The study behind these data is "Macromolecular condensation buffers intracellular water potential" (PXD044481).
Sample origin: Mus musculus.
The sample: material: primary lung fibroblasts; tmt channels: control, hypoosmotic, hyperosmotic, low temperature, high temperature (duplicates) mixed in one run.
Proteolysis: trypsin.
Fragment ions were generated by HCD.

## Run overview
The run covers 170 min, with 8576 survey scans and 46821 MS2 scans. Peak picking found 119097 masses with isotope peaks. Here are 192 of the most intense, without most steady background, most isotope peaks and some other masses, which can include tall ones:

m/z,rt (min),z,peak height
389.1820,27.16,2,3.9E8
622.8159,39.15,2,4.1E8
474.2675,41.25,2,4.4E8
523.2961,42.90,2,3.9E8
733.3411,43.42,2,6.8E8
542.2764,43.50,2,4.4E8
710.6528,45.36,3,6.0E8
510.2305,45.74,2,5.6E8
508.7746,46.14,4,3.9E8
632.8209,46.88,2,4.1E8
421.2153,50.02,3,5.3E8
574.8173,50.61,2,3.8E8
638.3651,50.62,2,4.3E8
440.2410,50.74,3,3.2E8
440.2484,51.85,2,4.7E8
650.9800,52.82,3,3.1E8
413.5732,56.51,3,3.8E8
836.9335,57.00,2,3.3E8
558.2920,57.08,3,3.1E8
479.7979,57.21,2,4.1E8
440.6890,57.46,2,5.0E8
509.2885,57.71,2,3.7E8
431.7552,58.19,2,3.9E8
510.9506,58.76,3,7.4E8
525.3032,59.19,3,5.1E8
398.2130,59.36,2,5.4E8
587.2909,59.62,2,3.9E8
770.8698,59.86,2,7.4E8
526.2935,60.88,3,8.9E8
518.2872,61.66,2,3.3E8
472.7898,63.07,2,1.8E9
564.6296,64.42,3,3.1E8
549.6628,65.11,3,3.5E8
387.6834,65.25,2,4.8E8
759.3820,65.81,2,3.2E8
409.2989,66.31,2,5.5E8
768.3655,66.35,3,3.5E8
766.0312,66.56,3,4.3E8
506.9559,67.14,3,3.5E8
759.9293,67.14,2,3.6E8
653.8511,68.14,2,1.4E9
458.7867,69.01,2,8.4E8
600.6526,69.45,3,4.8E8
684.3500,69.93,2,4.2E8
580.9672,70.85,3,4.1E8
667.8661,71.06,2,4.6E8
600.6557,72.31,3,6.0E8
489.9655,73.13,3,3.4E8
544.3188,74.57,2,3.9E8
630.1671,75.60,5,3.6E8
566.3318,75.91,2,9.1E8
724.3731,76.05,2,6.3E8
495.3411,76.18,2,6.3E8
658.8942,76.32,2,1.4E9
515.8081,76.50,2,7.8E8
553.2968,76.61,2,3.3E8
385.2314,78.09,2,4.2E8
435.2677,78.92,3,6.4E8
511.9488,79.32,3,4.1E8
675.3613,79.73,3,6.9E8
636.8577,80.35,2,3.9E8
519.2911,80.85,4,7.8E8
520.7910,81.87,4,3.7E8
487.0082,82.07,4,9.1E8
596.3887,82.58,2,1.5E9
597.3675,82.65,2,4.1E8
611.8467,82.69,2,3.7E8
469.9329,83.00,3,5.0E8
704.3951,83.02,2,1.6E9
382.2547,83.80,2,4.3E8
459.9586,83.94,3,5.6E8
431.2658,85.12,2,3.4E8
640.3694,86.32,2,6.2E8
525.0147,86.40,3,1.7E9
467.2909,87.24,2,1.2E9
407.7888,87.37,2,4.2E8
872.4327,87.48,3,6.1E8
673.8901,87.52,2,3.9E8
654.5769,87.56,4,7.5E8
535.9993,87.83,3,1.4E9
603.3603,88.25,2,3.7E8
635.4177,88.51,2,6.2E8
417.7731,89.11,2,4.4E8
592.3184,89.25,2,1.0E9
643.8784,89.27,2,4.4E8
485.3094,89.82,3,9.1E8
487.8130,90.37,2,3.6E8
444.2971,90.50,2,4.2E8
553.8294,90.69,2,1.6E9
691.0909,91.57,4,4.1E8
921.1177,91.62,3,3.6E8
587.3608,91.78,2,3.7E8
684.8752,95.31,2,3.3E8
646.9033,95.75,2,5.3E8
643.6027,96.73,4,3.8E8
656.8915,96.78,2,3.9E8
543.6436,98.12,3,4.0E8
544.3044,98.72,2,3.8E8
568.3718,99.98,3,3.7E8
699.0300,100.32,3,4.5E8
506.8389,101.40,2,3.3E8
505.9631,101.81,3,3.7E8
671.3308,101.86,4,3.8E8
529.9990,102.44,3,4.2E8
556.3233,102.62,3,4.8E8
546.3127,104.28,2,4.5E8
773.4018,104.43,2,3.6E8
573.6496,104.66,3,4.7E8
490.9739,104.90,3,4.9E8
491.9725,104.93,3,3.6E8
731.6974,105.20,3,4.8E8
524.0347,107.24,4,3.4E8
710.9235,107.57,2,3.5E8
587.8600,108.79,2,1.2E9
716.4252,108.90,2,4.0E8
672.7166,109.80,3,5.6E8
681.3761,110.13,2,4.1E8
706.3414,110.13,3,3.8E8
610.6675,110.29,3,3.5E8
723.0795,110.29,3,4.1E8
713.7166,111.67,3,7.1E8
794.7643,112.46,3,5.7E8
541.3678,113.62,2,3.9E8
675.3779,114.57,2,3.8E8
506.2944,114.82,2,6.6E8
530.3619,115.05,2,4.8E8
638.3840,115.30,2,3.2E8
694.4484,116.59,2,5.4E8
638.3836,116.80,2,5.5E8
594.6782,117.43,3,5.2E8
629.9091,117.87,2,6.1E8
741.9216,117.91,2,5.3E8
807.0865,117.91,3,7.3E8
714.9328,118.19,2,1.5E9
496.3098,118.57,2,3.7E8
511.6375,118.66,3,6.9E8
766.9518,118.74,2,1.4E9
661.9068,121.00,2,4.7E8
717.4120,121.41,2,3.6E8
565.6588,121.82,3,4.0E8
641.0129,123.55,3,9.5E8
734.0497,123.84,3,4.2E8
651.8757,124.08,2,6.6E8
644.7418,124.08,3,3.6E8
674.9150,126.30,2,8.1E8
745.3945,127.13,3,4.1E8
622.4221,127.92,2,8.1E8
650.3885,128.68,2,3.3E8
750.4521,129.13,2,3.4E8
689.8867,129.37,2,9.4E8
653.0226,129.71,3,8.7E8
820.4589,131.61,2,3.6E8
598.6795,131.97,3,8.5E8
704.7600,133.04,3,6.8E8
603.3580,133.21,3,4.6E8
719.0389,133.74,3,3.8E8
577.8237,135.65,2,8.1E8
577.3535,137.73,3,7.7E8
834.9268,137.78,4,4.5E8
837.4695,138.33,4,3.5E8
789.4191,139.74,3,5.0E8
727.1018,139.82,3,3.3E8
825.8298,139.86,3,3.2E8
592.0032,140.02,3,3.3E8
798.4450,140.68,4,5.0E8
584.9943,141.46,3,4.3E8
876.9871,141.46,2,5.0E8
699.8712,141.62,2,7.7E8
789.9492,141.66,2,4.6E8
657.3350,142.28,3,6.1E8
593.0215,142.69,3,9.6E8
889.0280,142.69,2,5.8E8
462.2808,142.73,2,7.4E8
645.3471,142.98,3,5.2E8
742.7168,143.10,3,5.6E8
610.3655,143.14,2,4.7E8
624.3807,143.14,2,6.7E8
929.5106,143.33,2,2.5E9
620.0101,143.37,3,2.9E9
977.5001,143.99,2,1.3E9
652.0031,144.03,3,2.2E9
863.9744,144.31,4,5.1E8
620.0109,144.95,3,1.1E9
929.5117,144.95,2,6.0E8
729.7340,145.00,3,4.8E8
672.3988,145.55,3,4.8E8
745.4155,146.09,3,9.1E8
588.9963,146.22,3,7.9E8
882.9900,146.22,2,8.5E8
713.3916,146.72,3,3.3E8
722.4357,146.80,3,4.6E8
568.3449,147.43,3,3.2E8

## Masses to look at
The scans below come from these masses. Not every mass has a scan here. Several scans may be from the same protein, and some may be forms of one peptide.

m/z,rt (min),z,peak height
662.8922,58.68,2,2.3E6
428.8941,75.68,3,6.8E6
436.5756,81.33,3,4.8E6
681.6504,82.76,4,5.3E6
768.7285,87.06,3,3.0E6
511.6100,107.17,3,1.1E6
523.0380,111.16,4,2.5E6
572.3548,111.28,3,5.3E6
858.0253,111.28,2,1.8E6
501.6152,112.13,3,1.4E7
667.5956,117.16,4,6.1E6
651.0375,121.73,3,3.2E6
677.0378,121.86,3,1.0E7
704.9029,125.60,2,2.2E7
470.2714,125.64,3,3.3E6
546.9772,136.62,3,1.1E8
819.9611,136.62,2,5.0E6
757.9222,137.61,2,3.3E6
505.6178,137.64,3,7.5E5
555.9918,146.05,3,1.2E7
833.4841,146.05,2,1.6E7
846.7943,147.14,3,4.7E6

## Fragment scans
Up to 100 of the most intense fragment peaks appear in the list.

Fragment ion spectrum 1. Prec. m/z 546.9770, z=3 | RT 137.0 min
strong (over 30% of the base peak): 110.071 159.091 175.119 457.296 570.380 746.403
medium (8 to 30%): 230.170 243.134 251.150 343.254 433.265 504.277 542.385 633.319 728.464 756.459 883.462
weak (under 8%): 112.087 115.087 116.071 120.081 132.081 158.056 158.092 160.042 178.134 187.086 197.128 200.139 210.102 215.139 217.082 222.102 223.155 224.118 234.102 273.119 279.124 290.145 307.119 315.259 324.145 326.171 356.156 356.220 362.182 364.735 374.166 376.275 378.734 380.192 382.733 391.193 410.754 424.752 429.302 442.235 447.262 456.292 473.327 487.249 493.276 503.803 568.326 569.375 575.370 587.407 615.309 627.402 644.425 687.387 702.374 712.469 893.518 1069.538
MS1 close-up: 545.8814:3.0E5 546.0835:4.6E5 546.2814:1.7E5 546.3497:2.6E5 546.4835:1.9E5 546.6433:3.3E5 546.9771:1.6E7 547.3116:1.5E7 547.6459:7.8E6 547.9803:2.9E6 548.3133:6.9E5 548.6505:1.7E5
Rank 1: [+229.1629]-INLWHLEITDR (0.99)
Protein: Serine/threonine-protein phosphatase 2A 55 kDa regulatory subunit B alpha isoform (Ppp2r2a, Q6P1F6) (or a close relative)
Peaks accounted for:
- 110.07: imm. H
- 112.09: imm. R-NH3
- 158.09: y1-NH3
- 159.09: imm. W
- 175.12: y1
- 197.13: internal IT-H2O
- 215.14: internal IT
- 217.08: internal TD
- 223.16: internal HL-CO
- 230.17: tag ion
- 243.13: internal LE
- 251.15: internal HL
- 273.12: y2-NH3
- 290.15: y2
- 315.26: a1
- 324.15: internal WH
- 343.25: b1
- 356.22: internal LEI
- 362.18: internal HLE-H2O
- 374.17: y3-NH3
- 380.19: internal HLE
- 391.19: y3
- 429.30: a2
- 442.24: y7++
- 447.26: b5++
- 457.30: b2
- 487.25: y4-NH3
- 493.28: internal HLEI
- 503.80: b6++
- 504.28: y4
- 542.39: a3
- 568.33: b7++
- 570.38: b3
- 615.31: y5-H2O
- 633.32: y5
- 728.46: a4
- 746.40: y6
- 756.46: b4
- 883.46: y7
- 893.52: b5
- 1069.54: y8

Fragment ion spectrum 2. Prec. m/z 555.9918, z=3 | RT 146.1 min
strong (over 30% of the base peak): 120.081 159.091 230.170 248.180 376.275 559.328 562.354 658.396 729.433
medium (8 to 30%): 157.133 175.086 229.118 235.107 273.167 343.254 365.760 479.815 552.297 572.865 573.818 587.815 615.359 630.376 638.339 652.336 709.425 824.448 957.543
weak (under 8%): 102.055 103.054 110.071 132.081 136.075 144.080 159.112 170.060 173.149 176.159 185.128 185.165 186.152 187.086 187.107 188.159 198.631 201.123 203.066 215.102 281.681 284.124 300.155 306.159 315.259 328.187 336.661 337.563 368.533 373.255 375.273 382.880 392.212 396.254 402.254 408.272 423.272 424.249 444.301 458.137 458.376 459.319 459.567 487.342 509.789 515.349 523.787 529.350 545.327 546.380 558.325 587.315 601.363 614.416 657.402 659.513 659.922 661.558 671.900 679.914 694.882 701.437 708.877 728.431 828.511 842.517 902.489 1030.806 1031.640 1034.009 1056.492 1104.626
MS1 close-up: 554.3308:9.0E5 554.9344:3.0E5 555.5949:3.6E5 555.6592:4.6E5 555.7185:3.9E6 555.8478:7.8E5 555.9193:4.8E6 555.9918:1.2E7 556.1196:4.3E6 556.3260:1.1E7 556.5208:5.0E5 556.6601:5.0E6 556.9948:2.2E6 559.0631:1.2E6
Rank 1: [+229.1629]-ITDVALDFWK[+229.1629] (0.99)
Protein: Torsin-1A (Tor1a, Q9ER39)
Peaks accounted for:
- 120.08: imm. F
- 157.13: internal AL-CO
- 159.09: imm. W
- 185.13: internal AL
- 187.11: internal DV-CO
- 201.12: internal LD-CO
- 215.10: internal DV
- 229.12: internal LD
- 230.17: tag ion
- 273.17: y2-NH3++
- 281.68: y2++
- 300.16: internal ALD
- 315.26: a1
- 343.25: b1
- 376.28: y1
- 444.30: b2
- 545.33: y2-NH3
- 559.33: b3
- 562.35: y2
- 658.40: b4
- 701.44: a5
- 709.43: y3
- 729.43: b5
- 824.45: y4
- 842.52: b6
- 957.54: b7

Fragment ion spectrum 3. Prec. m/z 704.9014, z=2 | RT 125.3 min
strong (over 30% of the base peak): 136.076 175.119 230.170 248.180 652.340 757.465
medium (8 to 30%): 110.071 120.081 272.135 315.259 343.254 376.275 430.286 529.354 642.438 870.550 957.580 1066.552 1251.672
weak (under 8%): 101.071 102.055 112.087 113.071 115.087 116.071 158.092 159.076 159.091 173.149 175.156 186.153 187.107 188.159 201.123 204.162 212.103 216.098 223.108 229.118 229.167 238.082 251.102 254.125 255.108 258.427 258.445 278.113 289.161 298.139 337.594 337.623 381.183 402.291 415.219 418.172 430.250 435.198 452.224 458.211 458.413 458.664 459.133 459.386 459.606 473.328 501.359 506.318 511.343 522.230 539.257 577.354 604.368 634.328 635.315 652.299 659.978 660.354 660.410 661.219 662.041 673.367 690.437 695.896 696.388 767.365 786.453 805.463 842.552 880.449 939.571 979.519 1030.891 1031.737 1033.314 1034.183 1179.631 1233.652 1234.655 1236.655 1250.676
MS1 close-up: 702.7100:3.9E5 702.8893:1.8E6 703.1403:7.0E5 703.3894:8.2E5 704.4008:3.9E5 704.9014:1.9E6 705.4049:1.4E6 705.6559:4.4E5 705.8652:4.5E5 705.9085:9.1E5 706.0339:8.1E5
Rank 1: [+229.1629]-LSVLDLSYNR (0.99)
Protein: Monocyte differentiation antigen CD14 (Cd14, P10810)
Peaks accounted for:
- 112.09: imm. R-NH3
- 136.08: imm. Y
- 158.09: y1-NH3
- 175.12: y1
- 187.11: internal SV
- 201.12: internal LS
- 223.11: internal SY-CO
- 229.12: internal LD
- 230.17: tag ion
- 251.10: internal SY
- 272.14: y2-NH3
- 278.11: internal YN
- 289.16: y2
- 315.26: a1
- 343.25: b1
- 402.29: a2
- 415.22: internal SVLD
- 430.29: b2
- 435.20: y3-NH3
- 452.22: y3
- 501.36: a3
- 511.34: b3-H2O
- 522.23: y4-NH3
- 529.35: b3
- 539.26: y4
- 634.33: y5-H2O
- 635.32: y5-NH3
- 642.44: b4
- 652.34: y5
- 695.90: precursor-H2O++
- 696.39: precursor-NH3++
- 757.47: b5
- 767.37: y6
- 842.55: a6
- 870.55: b6
- 880.45: y7
- 939.57: b7-H2O
- 957.58: b7
- 979.52: y8
- 1066.55: y9

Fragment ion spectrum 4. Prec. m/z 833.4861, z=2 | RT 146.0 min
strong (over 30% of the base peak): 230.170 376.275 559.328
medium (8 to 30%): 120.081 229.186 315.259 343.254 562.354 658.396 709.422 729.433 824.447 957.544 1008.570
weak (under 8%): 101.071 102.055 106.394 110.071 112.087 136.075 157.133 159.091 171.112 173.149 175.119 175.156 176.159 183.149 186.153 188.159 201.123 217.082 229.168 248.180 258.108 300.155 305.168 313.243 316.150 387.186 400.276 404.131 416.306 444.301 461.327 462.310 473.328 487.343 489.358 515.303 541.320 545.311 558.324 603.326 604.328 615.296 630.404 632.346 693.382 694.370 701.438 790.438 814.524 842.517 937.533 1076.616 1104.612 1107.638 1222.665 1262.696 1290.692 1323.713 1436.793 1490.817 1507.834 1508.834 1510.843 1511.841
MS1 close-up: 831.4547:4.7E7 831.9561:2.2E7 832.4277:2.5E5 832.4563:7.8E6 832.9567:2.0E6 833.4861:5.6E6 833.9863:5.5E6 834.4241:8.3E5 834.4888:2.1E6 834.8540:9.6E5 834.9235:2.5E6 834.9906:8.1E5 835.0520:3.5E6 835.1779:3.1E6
The same neutral mass as scan 2, in a different charge state and at about the same time. Shared peaks include scan 2's b4, b5, b6, b7, y1, y2, y3 and y4.
Rank 1: [+229.1629]-ITDVALDFWK[+229.1629] (0.99)
Protein: Torsin-1A (Tor1a, Q9ER39)
Peaks accounted for:
- 120.08: imm. F
- 159.09: imm. W
- 171.11: internal VA
- 217.08: internal TD
- 230.17: tag ion
- 300.16: internal ALD
- 315.26: a1
- 316.15: internal TDV
- 343.25: b1
- 376.28: y1
- 387.19: internal TDVA
- 416.31: a2
- 444.30: b2
- 541.32: b3-H2O
- 559.33: b3
- 562.35: y2
- 603.33: y8-NH3++
- 630.40: a4
- 658.40: b4
- 701.44: a5
- 709.42: y3
- 729.43: b5
- 814.52: a6
- 824.45: y4
- 842.52: b6
- 937.53: y5
- 957.54: b7
- 1008.57: y6
- 1076.62: a8
- 1104.61: b8
- 1107.64: y7
- 1222.67: y8
- 1262.70: a9
- 1290.69: b9
- 1323.71: y9

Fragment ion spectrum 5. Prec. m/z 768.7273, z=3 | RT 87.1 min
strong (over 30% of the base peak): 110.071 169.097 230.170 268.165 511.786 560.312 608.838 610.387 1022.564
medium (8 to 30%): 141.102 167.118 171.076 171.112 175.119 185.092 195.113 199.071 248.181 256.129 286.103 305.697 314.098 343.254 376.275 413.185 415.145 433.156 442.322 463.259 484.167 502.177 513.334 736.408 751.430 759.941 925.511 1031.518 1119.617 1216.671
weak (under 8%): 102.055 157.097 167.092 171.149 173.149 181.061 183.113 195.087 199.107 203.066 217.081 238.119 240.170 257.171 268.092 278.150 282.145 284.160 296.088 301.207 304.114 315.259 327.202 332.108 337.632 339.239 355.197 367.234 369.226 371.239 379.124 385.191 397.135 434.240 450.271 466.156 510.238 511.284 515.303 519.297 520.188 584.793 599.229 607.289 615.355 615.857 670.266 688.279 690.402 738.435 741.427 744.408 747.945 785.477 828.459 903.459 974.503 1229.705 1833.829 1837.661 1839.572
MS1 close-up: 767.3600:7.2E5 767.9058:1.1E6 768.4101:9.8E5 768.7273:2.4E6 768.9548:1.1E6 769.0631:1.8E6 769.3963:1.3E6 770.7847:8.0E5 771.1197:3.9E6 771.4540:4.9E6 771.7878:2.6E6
Rank 1: [+42.0106]-SSDTSPAVVTTPPPPSMPHK[+229.1629] (0.99)
Protein: Gamma-adducin (Add3, Q9QYB5)
Peaks accounted for:
- 102.06: a1
- 110.07: imm. H
- 141.10: internal PA-CO
- 157.10: internal SP-CO
- 167.12: internal PP-CO
- 169.10: internal PA
- 171.11: internal AV
- 185.09: internal SP
- 195.11: internal PP
- 199.07: b2-H2O
- 199.11: internal TP
- 203.07: internal SD
- 217.08: b2
- 230.17: tag ion
- 238.12: internal SPA-H2O
- 256.13: internal SPA
- 257.17: y2++
- 268.17: internal PAV
- 282.15: internal PPS
- 304.11: a3
- 305.70: y3++
- 314.10: b3-H2O
- 332.11: b3
- 355.20: internal SPAV
- 367.23: internal PAVV
- 376.28: y1
- 413.19: internal PPSM
- 415.15: b4-H2O
- 433.16: b4
- 463.26: y6++
- 502.18: b5-H2O
- 510.24: internal PPPSM
- 511.79: y7++
- 513.33: y2
- 520.19: b5
- 560.31: y8++
- 599.23: b6-H2O
- 607.29: internal PPPPSM
- 608.84: y9++
- 610.39: y3
- 670.27: b7-H2O
- 688.28: b7
- 741.43: y4
- 828.46: y5
- 925.51: y6
- 1022.56: y7
- 1119.62: y8
- 1216.67: y9

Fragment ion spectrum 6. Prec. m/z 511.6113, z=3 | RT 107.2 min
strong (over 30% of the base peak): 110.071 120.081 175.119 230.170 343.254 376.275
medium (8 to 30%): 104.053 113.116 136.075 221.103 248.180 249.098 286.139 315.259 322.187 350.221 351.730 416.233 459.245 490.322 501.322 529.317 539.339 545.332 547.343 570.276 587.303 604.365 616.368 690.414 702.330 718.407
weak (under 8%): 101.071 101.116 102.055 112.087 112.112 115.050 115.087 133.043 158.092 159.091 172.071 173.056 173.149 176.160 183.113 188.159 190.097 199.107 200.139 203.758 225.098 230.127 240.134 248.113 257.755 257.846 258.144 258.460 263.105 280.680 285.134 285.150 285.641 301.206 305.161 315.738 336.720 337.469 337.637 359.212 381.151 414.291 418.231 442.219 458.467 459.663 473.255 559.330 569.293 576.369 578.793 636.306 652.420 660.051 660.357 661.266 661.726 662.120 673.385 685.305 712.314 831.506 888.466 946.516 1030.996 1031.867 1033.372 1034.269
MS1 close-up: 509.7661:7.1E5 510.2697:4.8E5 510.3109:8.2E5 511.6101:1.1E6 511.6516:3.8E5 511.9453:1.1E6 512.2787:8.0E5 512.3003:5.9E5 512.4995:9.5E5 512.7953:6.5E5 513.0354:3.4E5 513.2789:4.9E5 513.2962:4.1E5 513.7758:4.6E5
Rank 1: [+229.1629]-LFGGNLDQHFR (0.99)
Protein: DNA polymerase subunit gamma-1 (Polg, P54099)
Peaks accounted for:
- 101.07: imm. Q
- 110.07: imm. H
- 112.09: imm. R-NH3
- 115.05: internal GG
- 120.08: imm. F
- 158.09: y1-NH3
- 172.07: internal GN
- 175.12: y1
- 230.13: y3++
- 230.17: tag ion
- 285.13: internal HF
- 285.64: y4-NH3++
- 305.16: y2-NH3
- 315.26: a1
- 322.19: y2
- 343.25: b1
- 381.15: internal DQH
- 442.22: y3-NH3
- 459.25: y3
- 490.32: b2
- 547.34: b3
- 569.29: y4-H2O
- 570.28: y4-NH3
- 576.37: a4
- 587.30: y4
- 604.37: b4
- 685.31: y5-NH3
- 690.41: a5
- 702.33: y5
- 718.41: b5
- 946.52: b7

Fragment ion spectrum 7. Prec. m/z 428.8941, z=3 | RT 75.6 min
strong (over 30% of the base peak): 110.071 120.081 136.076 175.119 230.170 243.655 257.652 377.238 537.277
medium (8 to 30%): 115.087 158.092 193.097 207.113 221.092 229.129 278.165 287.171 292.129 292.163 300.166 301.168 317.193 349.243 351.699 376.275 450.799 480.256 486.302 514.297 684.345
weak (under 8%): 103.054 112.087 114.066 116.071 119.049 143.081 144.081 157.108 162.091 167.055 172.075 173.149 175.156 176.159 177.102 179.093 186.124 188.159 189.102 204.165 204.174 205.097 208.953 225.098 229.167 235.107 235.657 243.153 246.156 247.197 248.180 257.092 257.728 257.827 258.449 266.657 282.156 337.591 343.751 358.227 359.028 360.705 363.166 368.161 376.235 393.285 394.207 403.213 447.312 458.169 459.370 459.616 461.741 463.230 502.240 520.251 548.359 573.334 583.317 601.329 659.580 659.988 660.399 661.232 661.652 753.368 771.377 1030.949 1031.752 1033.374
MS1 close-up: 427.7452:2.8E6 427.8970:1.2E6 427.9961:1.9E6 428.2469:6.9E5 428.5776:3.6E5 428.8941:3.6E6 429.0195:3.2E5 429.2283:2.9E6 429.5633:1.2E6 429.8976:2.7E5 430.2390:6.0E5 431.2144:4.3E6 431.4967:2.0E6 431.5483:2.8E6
Rank 1: [+229.1629]-FHSFGYAAR (0.99)
Protein: Heat shock 70 kDa protein 12A (Hspa12a, Q8K0U4)
Peaks accounted for:
- 110.07: imm. H
- 112.09: imm. R-NH3
- 115.09: internal AA-CO
- 120.08: imm. F
- 136.08: imm. Y
- 143.08: internal AA
- 157.11: y1-H2O
- 158.09: y1-NH3
- 175.12: y1
- 177.10: internal FG-CO
- 193.10: internal GY-CO
- 205.10: internal FG
- 207.11: internal SF-CO
- 221.09: internal GY
- 225.10: internal HS
- 229.13: y2-NH3
- 230.17: tag ion
- 235.11: internal SF
- 246.16: y2
- 257.65: b2++
- 292.13: internal SFG
- 292.16: b3-H2O++
- 300.17: y3-NH3
- 301.17: b3++
- 317.19: y3
- 349.24: a1
- 363.17: internal GYAA
- 368.16: internal FGY
- 377.24: b1
- 394.21: b5-H2O++
- 403.21: b5++
- 463.23: y4-NH3
- 480.26: y4
- 486.30: a2
- 514.30: b2
- 520.25: y5-NH3
- 537.28: y5
- 573.33: a3
- 583.32: b3-H2O
- 601.33: b3
- 684.35: y6
- 753.37: y7-H2O
- 771.38: y7

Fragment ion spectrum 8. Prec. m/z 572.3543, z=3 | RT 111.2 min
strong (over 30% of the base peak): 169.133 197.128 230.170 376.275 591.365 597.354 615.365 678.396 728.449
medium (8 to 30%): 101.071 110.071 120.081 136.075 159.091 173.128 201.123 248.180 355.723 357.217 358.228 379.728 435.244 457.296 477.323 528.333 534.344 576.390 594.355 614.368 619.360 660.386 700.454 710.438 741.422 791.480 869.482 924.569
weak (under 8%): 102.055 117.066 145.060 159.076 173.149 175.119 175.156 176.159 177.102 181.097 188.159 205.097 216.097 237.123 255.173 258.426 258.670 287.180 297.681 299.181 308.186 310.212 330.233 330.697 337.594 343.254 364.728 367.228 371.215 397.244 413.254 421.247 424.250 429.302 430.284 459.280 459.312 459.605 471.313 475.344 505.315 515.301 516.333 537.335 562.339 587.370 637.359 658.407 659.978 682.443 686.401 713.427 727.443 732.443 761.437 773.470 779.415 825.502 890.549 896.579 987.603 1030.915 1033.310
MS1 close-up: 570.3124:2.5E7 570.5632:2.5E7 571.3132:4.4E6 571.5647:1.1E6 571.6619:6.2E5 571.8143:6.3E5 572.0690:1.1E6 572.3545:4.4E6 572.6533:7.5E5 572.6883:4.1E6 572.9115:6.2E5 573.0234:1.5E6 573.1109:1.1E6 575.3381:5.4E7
Rank 1: [+229.1629]-QVASIPVLSGGTK[+229.1629] (0.99)
Protein: Intermembrane lipid transfer protein VPS13C (Vps13c, Q8BX70)
Peaks accounted for:
- 101.07: imm. Q
- 117.07: internal SG-CO
- 145.06: internal SG
- 159.08: internal AS
- 169.13: internal PV-CO
- 173.13: internal SI-CO
- 197.13: internal PV
- 201.12: internal SI
- 216.10: internal GGT
- 230.17: tag ion
- 258.67: y3-H2O++
- 287.18: y4-H2O++
- 310.21: internal IPV
- 330.23: a1
- 330.70: y5-H2O++
- 358.23: b1
- 376.28: y1
- 397.24: internal SIPV
- 429.30: a2
- 457.30: b2
- 459.31: y2-H2O
- 477.32: y2
- 516.33: y3-H2O
- 528.33: b3
- 534.34: y3
- 587.37: a4
- 591.37: y4
- 597.35: b4-H2O
- 615.37: b4
- 660.39: y5-H2O
- 678.40: y5
- 700.45: a5
- 710.44: b5-H2O
- 728.45: b5
- 773.47: y6-H2O
- 791.48: y6
- 825.50: b6
- 890.55: y7
- 896.58: a7
- 924.57: b7
- 987.60: y8
Likely interfering peptide: [+229.1629]-HGLGFQIIGGEK[+229.1629], 3+, precursor 572.01. Ions: b2 424.25, y2 505.32, b3 537.34, y3 562.34, b4 594.36, y4 619.36, y5 732.44, b5 741.42, b6 869.48

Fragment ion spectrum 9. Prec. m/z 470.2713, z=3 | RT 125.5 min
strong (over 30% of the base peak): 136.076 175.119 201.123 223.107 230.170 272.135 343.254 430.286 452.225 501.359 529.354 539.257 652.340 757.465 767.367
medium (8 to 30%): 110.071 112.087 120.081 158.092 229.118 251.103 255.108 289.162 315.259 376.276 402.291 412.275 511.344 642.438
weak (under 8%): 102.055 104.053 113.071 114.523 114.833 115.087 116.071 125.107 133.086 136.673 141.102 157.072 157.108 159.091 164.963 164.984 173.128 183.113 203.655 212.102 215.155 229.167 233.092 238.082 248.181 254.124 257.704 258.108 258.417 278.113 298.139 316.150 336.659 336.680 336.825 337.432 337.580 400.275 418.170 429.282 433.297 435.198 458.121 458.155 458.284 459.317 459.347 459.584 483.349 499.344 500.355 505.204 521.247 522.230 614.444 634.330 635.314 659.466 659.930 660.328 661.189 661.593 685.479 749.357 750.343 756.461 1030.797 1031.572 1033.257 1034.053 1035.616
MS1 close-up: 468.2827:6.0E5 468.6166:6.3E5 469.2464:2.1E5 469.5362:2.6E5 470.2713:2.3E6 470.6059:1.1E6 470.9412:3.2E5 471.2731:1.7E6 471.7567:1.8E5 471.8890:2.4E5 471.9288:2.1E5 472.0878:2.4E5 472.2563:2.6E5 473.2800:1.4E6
The same neutral mass as scan 3, at another charge and at about the same time. Shared peaks include that scan's b4, b5, y1, y2, y3, y4, y5 and y6.
Rank 1: [+229.1629]-LSVLDLSYNR (0.99)
Protein: Monocyte differentiation antigen CD14 (Cd14, P10810)
Peaks accounted for:
- 112.09: imm. R-NH3
- 136.08: imm. Y
- 157.11: y1-H2O
- 158.09: y1-NH3
- 173.13: internal LS-CO
- 175.12: y1
- 183.11: internal LS-H2O
- 201.12: internal LS
- 223.11: internal SY-CO
- 229.12: internal LD
- 230.17: tag ion
- 233.09: internal SY-H2O
- 251.10: internal SY
- 272.14: y2-NH3
- 278.11: internal YN
- 289.16: y2
- 298.14: internal DLS-H2O
- 315.26: a1
- 316.15: internal DLS
- 343.25: b1
- 402.29: a2
- 412.28: b2-H2O
- 430.29: b2
- 435.20: y3-NH3
- 452.23: y3
- 501.36: a3
- 511.34: b3-H2O
- 521.25: y4-H2O
- 522.23: y4-NH3
- 529.35: b3
- 539.26: y4
- 614.44: a4
- 634.33: y5-H2O
- 635.31: y5-NH3
- 642.44: b4
- 652.34: y5
- 749.36: y6-H2O
- 750.34: y6-NH3
- 757.47: b5
- 767.37: y6

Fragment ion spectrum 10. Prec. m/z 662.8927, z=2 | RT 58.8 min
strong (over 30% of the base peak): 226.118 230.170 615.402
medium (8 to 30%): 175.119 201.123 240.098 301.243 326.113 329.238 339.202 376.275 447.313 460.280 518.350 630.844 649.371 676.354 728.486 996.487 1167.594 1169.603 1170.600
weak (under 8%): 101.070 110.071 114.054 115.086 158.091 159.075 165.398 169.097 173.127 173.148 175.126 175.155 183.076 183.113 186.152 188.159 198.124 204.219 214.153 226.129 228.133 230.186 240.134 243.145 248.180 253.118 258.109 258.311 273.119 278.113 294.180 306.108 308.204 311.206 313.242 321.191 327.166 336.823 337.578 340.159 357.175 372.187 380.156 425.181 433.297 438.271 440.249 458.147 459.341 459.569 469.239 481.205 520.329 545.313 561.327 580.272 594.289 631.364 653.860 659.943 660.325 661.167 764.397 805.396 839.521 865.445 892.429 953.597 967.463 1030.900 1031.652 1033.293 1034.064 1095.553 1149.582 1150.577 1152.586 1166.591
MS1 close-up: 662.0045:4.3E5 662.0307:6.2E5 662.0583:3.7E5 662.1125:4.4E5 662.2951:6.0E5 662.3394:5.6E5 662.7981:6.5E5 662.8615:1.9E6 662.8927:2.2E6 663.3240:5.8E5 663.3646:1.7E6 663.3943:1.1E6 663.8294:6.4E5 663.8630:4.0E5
Rank 1: VTGNPQLPAAK[+229.1629] (0.99)
Protein: Peroxisomal N(1)-acetyl-spermine/spermidine oxidase (Paox, Q8C0L6)
Peaks accounted for:
- 101.07: imm. Q
- 173.13: a2
- 183.11: b2-H2O
- 201.12: b2
- 230.17: tag ion
- 240.13: b3-H2O
- 273.12: internal TGN
- 339.20: internal PQL
- 340.16: internal NPQ
- 372.19: b4
- 376.28: y1
- 447.31: y2
- 469.24: b5
- 518.35: y3
- 580.27: b6-NH3
- 615.40: y4
- 728.49: y5
- 839.52: y6-NH3
- 953.60: y7

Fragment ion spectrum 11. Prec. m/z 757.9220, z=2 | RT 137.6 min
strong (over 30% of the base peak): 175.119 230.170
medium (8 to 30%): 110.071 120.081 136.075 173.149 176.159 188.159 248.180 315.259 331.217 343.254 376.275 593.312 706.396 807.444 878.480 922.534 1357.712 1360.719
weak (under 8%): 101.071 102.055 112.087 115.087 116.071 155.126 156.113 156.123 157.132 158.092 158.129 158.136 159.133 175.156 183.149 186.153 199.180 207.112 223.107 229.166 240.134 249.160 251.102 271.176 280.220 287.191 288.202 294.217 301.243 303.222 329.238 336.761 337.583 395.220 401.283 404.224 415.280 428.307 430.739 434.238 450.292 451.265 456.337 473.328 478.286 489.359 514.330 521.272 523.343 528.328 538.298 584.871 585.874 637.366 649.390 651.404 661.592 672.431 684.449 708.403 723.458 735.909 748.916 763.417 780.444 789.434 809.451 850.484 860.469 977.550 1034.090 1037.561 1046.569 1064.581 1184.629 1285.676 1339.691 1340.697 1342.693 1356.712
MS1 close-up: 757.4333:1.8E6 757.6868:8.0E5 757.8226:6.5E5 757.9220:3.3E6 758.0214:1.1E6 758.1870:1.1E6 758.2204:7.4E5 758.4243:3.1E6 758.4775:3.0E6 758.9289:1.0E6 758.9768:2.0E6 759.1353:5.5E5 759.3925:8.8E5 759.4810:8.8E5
Rank 1: [+229.1629]-TFDLTAVSYLR (0.99)
Protein: Intermembrane lipid transfer protein VPS13C (Vps13c, Q8BX70)
Peaks accounted for:
- 112.09: imm. R-NH3
- 120.08: imm. F
- 136.08: imm. Y
- 158.09: y1-NH3
- 175.12: y1
- 230.17: tag ion
- 271.18: y2-NH3
- 288.20: y2
- 303.22: a1
- 331.22: b1
- 434.24: y3-NH3
- 450.29: a2
- 451.27: y3
- 478.29: b2
- 521.27: y4-NH3
- 538.30: y4
- 593.31: b3
- 637.37: y5
- 706.40: b4
- 708.40: y6
- 748.92: precursor-H2O++
- 789.43: b5-H2O
- 807.44: b5
- 809.45: y7
- 850.48: a6
- 860.47: b6-H2O
- 878.48: b6
- 922.53: y8
- 977.55: b7
- 1037.56: y9
- 1046.57: b8-H2O
- 1064.58: b8
- 1184.63: y10

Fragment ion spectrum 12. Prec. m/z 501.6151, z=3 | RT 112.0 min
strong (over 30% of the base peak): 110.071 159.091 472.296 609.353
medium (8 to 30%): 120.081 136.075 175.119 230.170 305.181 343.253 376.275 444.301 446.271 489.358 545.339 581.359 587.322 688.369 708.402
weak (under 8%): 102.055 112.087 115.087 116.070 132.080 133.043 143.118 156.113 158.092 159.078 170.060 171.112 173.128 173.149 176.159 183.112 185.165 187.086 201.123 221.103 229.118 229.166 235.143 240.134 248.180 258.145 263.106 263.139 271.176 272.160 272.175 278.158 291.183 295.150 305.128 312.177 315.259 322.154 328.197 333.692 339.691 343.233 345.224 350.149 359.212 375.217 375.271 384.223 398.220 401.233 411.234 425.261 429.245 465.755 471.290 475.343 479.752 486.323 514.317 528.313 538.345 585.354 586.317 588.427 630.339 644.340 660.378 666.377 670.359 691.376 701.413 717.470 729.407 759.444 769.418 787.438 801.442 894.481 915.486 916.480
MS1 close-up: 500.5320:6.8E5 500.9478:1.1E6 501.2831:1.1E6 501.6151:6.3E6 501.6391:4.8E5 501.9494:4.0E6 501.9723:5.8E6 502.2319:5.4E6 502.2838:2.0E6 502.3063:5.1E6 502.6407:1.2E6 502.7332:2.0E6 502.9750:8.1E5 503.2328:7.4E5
Rank 1: [+229.1629]-LEHWYVTGLR (0.99)
Protein: Intermembrane lipid transfer protein VPS13C (Vps13c, Q8BX70)
Peaks accounted for:
- 102.06: imm. E
- 110.07: imm. H
- 112.09: imm. R-NH3
- 136.08: imm. Y
- 143.12: internal GL-CO
- 158.09: y1-NH3
- 159.08: internal TG
- 159.09: imm. W
- 171.11: internal GL
- 173.13: internal VT-CO
- 175.12: y1
- 183.11: internal VT-H2O
- 201.12: internal VT
- 230.17: tag ion
- 235.14: internal YV-CO
- 240.13: internal VTG-H2O
- 258.15: internal VTG
- 263.14: internal YV
- 271.18: y2-NH3
- 272.16: internal TGL
- 305.18: b3++
- 315.26: a1
- 322.15: internal WY-CO
- 328.20: y3-NH3
- 343.25: b1
- 345.22: y3
- 350.15: internal WY
- 398.22: b4++
- 429.25: y4-NH3
- 444.30: a2
- 446.27: y4
- 472.30: b2
- 479.75: b5++
- 528.31: y5-NH3
- 545.34: y5
- 581.36: a3
- 609.35: b3
- 691.38: y6-NH3
- 708.40: y6
- 894.48: y7

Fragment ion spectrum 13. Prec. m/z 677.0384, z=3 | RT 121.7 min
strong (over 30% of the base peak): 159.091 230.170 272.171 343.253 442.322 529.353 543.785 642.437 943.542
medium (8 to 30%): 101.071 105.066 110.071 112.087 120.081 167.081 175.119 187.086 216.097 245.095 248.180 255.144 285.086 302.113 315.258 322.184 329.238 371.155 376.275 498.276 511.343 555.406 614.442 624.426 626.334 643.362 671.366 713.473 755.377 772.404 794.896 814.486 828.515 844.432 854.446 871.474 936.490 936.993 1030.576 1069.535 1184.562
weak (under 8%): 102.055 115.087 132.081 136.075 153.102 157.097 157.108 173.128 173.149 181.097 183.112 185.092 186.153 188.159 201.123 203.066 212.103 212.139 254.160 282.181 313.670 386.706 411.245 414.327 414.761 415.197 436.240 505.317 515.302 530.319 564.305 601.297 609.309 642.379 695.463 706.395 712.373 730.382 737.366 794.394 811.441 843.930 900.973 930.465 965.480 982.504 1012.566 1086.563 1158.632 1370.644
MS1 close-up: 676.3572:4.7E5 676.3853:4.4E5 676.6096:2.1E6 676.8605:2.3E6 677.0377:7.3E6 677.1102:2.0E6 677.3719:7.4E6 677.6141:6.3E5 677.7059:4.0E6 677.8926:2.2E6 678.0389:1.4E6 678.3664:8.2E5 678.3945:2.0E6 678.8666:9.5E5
Rank 1: [+229.1629]-LVSLWDSQVEQSRPR (0.99)
Protein: Peroxisomal N(1)-acetyl-spermine/spermidine oxidase (Paox, Q8C0L6)
Peaks accounted for:
- 101.07: imm. Q
- 102.06: imm. E
- 112.09: imm. R-NH3
- 157.11: y1-H2O
- 159.09: imm. W
- 173.13: internal SL-CO
- 175.12: y1
- 183.11: internal SL-H2O
- 201.12: internal SL
- 203.07: internal DS
- 216.10: internal SQ
- 230.17: tag ion
- 254.16: y2-H2O
- 255.14: y2-NH3
- 272.17: y2
- 302.11: internal WD
- 313.67: y5-NH3++
- 315.26: a1
- 322.18: y5++
- 343.25: b1
- 386.71: y6++
- 411.25: y3-NH3
- 414.33: a2
- 415.20: internal LWD
- 436.24: y7++
- 442.32: b2
- 498.28: y4-NH3
- 511.34: b3-H2O
- 515.30: y4
- 529.35: b3
- 543.79: y9++
- 601.30: y10++
- 614.44: a4
- 624.43: b4-H2O
- 626.33: y5-NH3
- 642.44: b4
- 643.36: y5
- 671.37: precursor-NH3+++
- 755.38: y6-NH3
- 772.40: y6
- 794.39: y13++
- 794.90: y13++ 13C
- 828.52: b5
- 843.93: y14++
- 844.43: y14++ 13C
- 854.45: y7-NH3
- 871.47: y7
- 943.54: b6
- 982.50: y8-NH3
- 1012.57: b7-H2O
- 1030.58: b7
- 1069.54: y9-NH3
- 1086.56: y9
- 1158.63: b8
- 1184.56: y10-NH3
- 1370.64: y11-NH3

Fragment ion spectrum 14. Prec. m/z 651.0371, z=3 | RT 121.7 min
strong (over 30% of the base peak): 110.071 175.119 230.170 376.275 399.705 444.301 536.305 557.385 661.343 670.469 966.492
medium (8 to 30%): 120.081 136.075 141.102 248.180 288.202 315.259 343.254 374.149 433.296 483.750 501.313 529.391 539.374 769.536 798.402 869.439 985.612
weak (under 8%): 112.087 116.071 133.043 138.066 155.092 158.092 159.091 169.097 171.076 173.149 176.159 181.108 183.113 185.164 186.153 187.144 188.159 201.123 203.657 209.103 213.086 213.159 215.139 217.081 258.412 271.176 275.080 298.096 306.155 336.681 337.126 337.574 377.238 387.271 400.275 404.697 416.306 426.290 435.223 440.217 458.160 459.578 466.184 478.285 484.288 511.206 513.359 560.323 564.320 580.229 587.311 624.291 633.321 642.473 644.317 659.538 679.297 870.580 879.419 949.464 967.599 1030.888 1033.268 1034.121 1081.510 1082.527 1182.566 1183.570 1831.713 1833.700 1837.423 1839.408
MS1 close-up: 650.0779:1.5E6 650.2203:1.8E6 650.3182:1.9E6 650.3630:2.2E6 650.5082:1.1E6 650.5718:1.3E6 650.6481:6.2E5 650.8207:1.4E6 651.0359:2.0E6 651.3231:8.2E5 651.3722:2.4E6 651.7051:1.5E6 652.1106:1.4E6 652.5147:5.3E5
Rank 1: [+229.1629]-LTIIVTDPAHC[+57.0215]NVLR (0.99)
Protein: Ribonuclease P protein subunit p30 (Rpp30, O88796)
Peaks accounted for:
- 110.07: imm. H
- 112.09: imm. R-NH3
- 133.04: imm. C(cam)
- 141.10: internal PA-CO
- 158.09: y1-NH3
- 169.10: internal PA
- 175.12: y1
- 181.11: internal AH-CO
- 183.11: internal VT-H2O
- 185.16: internal IV-CO
- 187.14: internal TI-CO
- 201.12: internal VT
- 209.10: internal AH
- 213.09: internal DP
- 213.16: internal IV
- 215.14: internal TI
- 217.08: internal TD
- 230.17: tag ion
- 271.18: y2-NH3
- 275.08: internal C[+57.0215]N
- 288.20: y2
- 298.10: internal HC[+57.0215]
- 306.16: internal PAH
- 315.26: a1
- 343.25: b1
- 374.15: internal C[+57.0215]NV
- 387.27: y3
- 399.71: y6++
- 416.31: a2
- 426.29: b2-H2O
- 435.22: y7++
- 444.30: b2
- 466.18: internal PAHC[+57.0215]
- 483.75: y8++
- 484.29: y4-NH3
- 501.31: y4
- 511.21: internal HC[+57.0215]NV
- 529.39: a3
- 539.37: b3-H2O
- 557.39: b3
- 580.23: internal PAHC[+57.0215]N
- 642.47: a4
- 644.32: y5-NH3
- 661.34: y5
- 670.47: b4
- 679.30: internal PAHC[+57.0215]NV
- 769.54: b5
- 798.40: y6
- 869.44: y7
- 870.58: b6
- 949.46: y8-NH3
- 966.49: y8
- 967.60: b7-H2O
- 985.61: b7
- 1081.51: y9
- 1182.57: y10
- 1183.57: y10 13C

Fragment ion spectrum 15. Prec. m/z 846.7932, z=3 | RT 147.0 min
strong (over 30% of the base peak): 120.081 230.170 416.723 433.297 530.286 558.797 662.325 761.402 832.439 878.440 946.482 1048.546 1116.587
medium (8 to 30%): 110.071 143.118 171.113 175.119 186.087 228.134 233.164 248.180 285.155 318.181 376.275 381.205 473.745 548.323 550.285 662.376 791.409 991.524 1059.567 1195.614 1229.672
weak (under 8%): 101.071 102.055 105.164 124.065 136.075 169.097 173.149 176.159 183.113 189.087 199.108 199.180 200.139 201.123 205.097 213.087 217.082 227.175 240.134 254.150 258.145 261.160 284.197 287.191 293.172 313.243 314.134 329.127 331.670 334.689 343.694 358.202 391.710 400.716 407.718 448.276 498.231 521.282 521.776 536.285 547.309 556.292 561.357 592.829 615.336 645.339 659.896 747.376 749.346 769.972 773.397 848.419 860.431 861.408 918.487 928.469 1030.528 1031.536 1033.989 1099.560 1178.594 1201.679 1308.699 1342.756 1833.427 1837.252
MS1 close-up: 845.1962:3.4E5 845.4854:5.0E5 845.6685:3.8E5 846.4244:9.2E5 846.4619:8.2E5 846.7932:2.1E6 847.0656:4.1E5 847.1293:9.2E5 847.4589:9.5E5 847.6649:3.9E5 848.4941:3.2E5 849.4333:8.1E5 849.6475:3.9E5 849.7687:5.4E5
Rank 1: [+229.1629]-GPYDVANLGLLFGLSENDGK[+229.1629] isolated at M+1 (0.99)
Protein: Ribonuclease P protein subunit p30 (Rpp30, O88796)
Peaks accounted for:
- 102.06: imm. E
- 120.08: imm. F
- 136.08: imm. Y
- 143.12: internal VA-CO
- 171.11: internal VA
- 183.11: internal LS-H2O
- 186.09: internal AN
- 189.09: internal SE-CO
- 199.18: internal LL-CO
- 200.14: internal NL-CO
- 201.12: internal LS
- 205.10: internal FG
- 217.08: internal SE
- 227.18: internal LL
- 228.13: internal NL
- 230.17: tag ion
- 233.16: internal LF-CO
- 240.13: internal GLS-H2O
- 258.15: internal GLS
- 261.16: internal LF
- 284.20: internal LGL
- 285.16: internal VAN
- 287.19: b1
- 318.18: internal LFG
- 376.28: y1
- 433.30: y2
- 547.31: b3
- 548.32: y3
- 645.34: y4-NH3
- 761.40: b5
- 773.40: y5-H2O
- 791.41: y5
- 832.44: b6
- 860.43: y6-H2O
- 861.41: y6-NH3
- 878.44: y6
- 918.49: a7
- 928.47: b7-H2O
- 946.48: b7
- 991.52: y7
- 1030.53: y8-H2O
- 1031.54: y8-H2O 13C
- 1048.55: y8
- 1059.57: b8
- 1099.56: b9-NH3
- 1116.59: b9
- 1178.59: y9-NH3
- 1195.61: y9
- 1201.68: a10
- 1229.67: b10
- 1308.70: y10
- 1342.76: b11

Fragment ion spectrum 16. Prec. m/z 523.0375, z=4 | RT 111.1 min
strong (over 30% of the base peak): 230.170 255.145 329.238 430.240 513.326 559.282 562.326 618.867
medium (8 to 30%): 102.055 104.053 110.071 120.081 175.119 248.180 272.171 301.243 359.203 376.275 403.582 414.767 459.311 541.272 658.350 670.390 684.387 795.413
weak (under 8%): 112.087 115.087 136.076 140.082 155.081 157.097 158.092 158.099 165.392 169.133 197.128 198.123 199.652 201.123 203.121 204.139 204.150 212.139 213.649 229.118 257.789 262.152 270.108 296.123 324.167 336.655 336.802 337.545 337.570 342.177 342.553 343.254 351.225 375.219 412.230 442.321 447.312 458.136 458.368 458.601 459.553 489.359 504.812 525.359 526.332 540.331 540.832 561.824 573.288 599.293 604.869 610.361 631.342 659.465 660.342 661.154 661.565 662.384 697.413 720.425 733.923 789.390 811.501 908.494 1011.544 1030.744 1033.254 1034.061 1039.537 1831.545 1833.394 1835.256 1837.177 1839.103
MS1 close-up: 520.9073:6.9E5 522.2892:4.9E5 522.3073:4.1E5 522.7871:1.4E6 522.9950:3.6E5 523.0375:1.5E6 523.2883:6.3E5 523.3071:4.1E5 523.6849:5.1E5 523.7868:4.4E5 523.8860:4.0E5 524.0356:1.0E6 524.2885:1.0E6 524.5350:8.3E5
Rank 1: [+229.1629]-VPVFRPM[+15.9949]DLMVEASPR (0.90)
Protein: Serine/threonine-protein phosphatase 2A 55 kDa regulatory subunit B alpha isoform (Ppp2r2a, Q6P1F6)
Peaks accounted for:
- 102.06: imm. E
- 104.05: imm. M
- 112.09: imm. R-NH3
- 120.08: imm. F
- 158.09: y1-NH3
- 175.12: y1
- 230.17: tag ion
- 255.15: y2-NH3
- 272.17: y2
- 301.24: a1
- 329.24: b1
- 342.18: y3-NH3
- 359.20: y3
- 412.23: y4-H2O
- 414.77: b5++
- 430.24: y4
- 525.36: b3
- 541.27: y5-H2O
- 559.28: y5
- 658.35: y6
- 789.39: y7
- 811.50: b5-NH3

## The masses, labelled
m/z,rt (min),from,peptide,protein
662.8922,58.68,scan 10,VTGNPQLPAAK[+229.1629],Paox
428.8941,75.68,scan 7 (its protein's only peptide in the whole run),[+229.1629]-FHSFGYAAR,Hspa12a (rests on one peptide)
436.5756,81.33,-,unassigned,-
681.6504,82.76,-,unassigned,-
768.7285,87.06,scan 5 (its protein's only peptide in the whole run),[+42.0106]-SSDTSPAVVTTPPPPSMPHK[+229.1629],Add3 (rests on one peptide)
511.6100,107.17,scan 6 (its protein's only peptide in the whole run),[+229.1629]-LFGGNLDQHFR,Polg (rests on one peptide)
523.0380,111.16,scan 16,[+229.1629]-VPVFRPM[+15.9949]DLMVEASPR,Ppp2r2a
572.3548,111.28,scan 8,[+229.1629]-QVASIPVLSGGTK[+229.1629],Vps13c
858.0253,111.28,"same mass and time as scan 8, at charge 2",[+229.1629]-QVASIPVLSGGTK[+229.1629],Vps13c
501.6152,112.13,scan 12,[+229.1629]-LEHWYVTGLR,Vps13c
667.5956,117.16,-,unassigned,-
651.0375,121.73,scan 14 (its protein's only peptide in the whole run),[+229.1629]-LTIIVTDPAHC[+57.0215]NVLR,Rpp30 (rests on one peptide)
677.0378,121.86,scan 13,[+229.1629]-LVSLWDSQVEQSRPR,Paox
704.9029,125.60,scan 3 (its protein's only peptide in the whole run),[+229.1629]-LSVLDLSYNR,Cd14 (rests on one peptide)
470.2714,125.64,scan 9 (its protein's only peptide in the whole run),[+229.1629]-LSVLDLSYNR,Cd14 (rests on one peptide)
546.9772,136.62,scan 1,[+229.1629]-INLWHLEITDR,Ppp2r2a (or a close relative)
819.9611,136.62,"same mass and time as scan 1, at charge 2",[+229.1629]-INLWHLEITDR,Ppp2r2a (or a close relative)
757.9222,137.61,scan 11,[+229.1629]-TFDLTAVSYLR,Vps13c
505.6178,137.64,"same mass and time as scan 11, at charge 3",[+229.1629]-TFDLTAVSYLR,Vps13c
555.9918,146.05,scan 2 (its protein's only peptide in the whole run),[+229.1629]-ITDVALDFWK[+229.1629],Tor1a (rests on one peptide)
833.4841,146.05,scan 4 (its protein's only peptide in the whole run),[+229.1629]-ITDVALDFWK[+229.1629],Tor1a (rests on one peptide)
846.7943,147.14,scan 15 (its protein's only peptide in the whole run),[+229.1629]-GPYDVANLGLLFGLSENDGK[+229.1629] isolated at M+1,Rpp30 (rests on one peptide)

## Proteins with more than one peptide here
- Scans 1 and 16: 2 peptides of Serine/threonine-protein phosphatase 2A 55 kDa regulatory subunit B alpha isoform (Ppp2r2a, Q6P1F6). These scans cover residues 154-169 and 200-210 of its 447 residues. 1 of the peptides could also come from a close relative.
- Scans 8, 11 and 12: 3 peptides of Intermembrane lipid transfer protein VPS13C (Vps13c, Q8BX70). These scans cover residues 578-587, 845-857 and 949-959 of its 3748 residues.
- Scans 10 and 13: 2 peptides of Peroxisomal N(1)-acetyl-spermine/spermidine oxidase (Paox, Q8C0L6). These scans cover residues 403-413 and 489-503 of its 504 residues.
- Scans 14 and 15: 2 peptides of Ribonuclease P protein subunit p30 (Rpp30, O88796). These scans cover residues 77-91 and 199-218 of its 268 residues.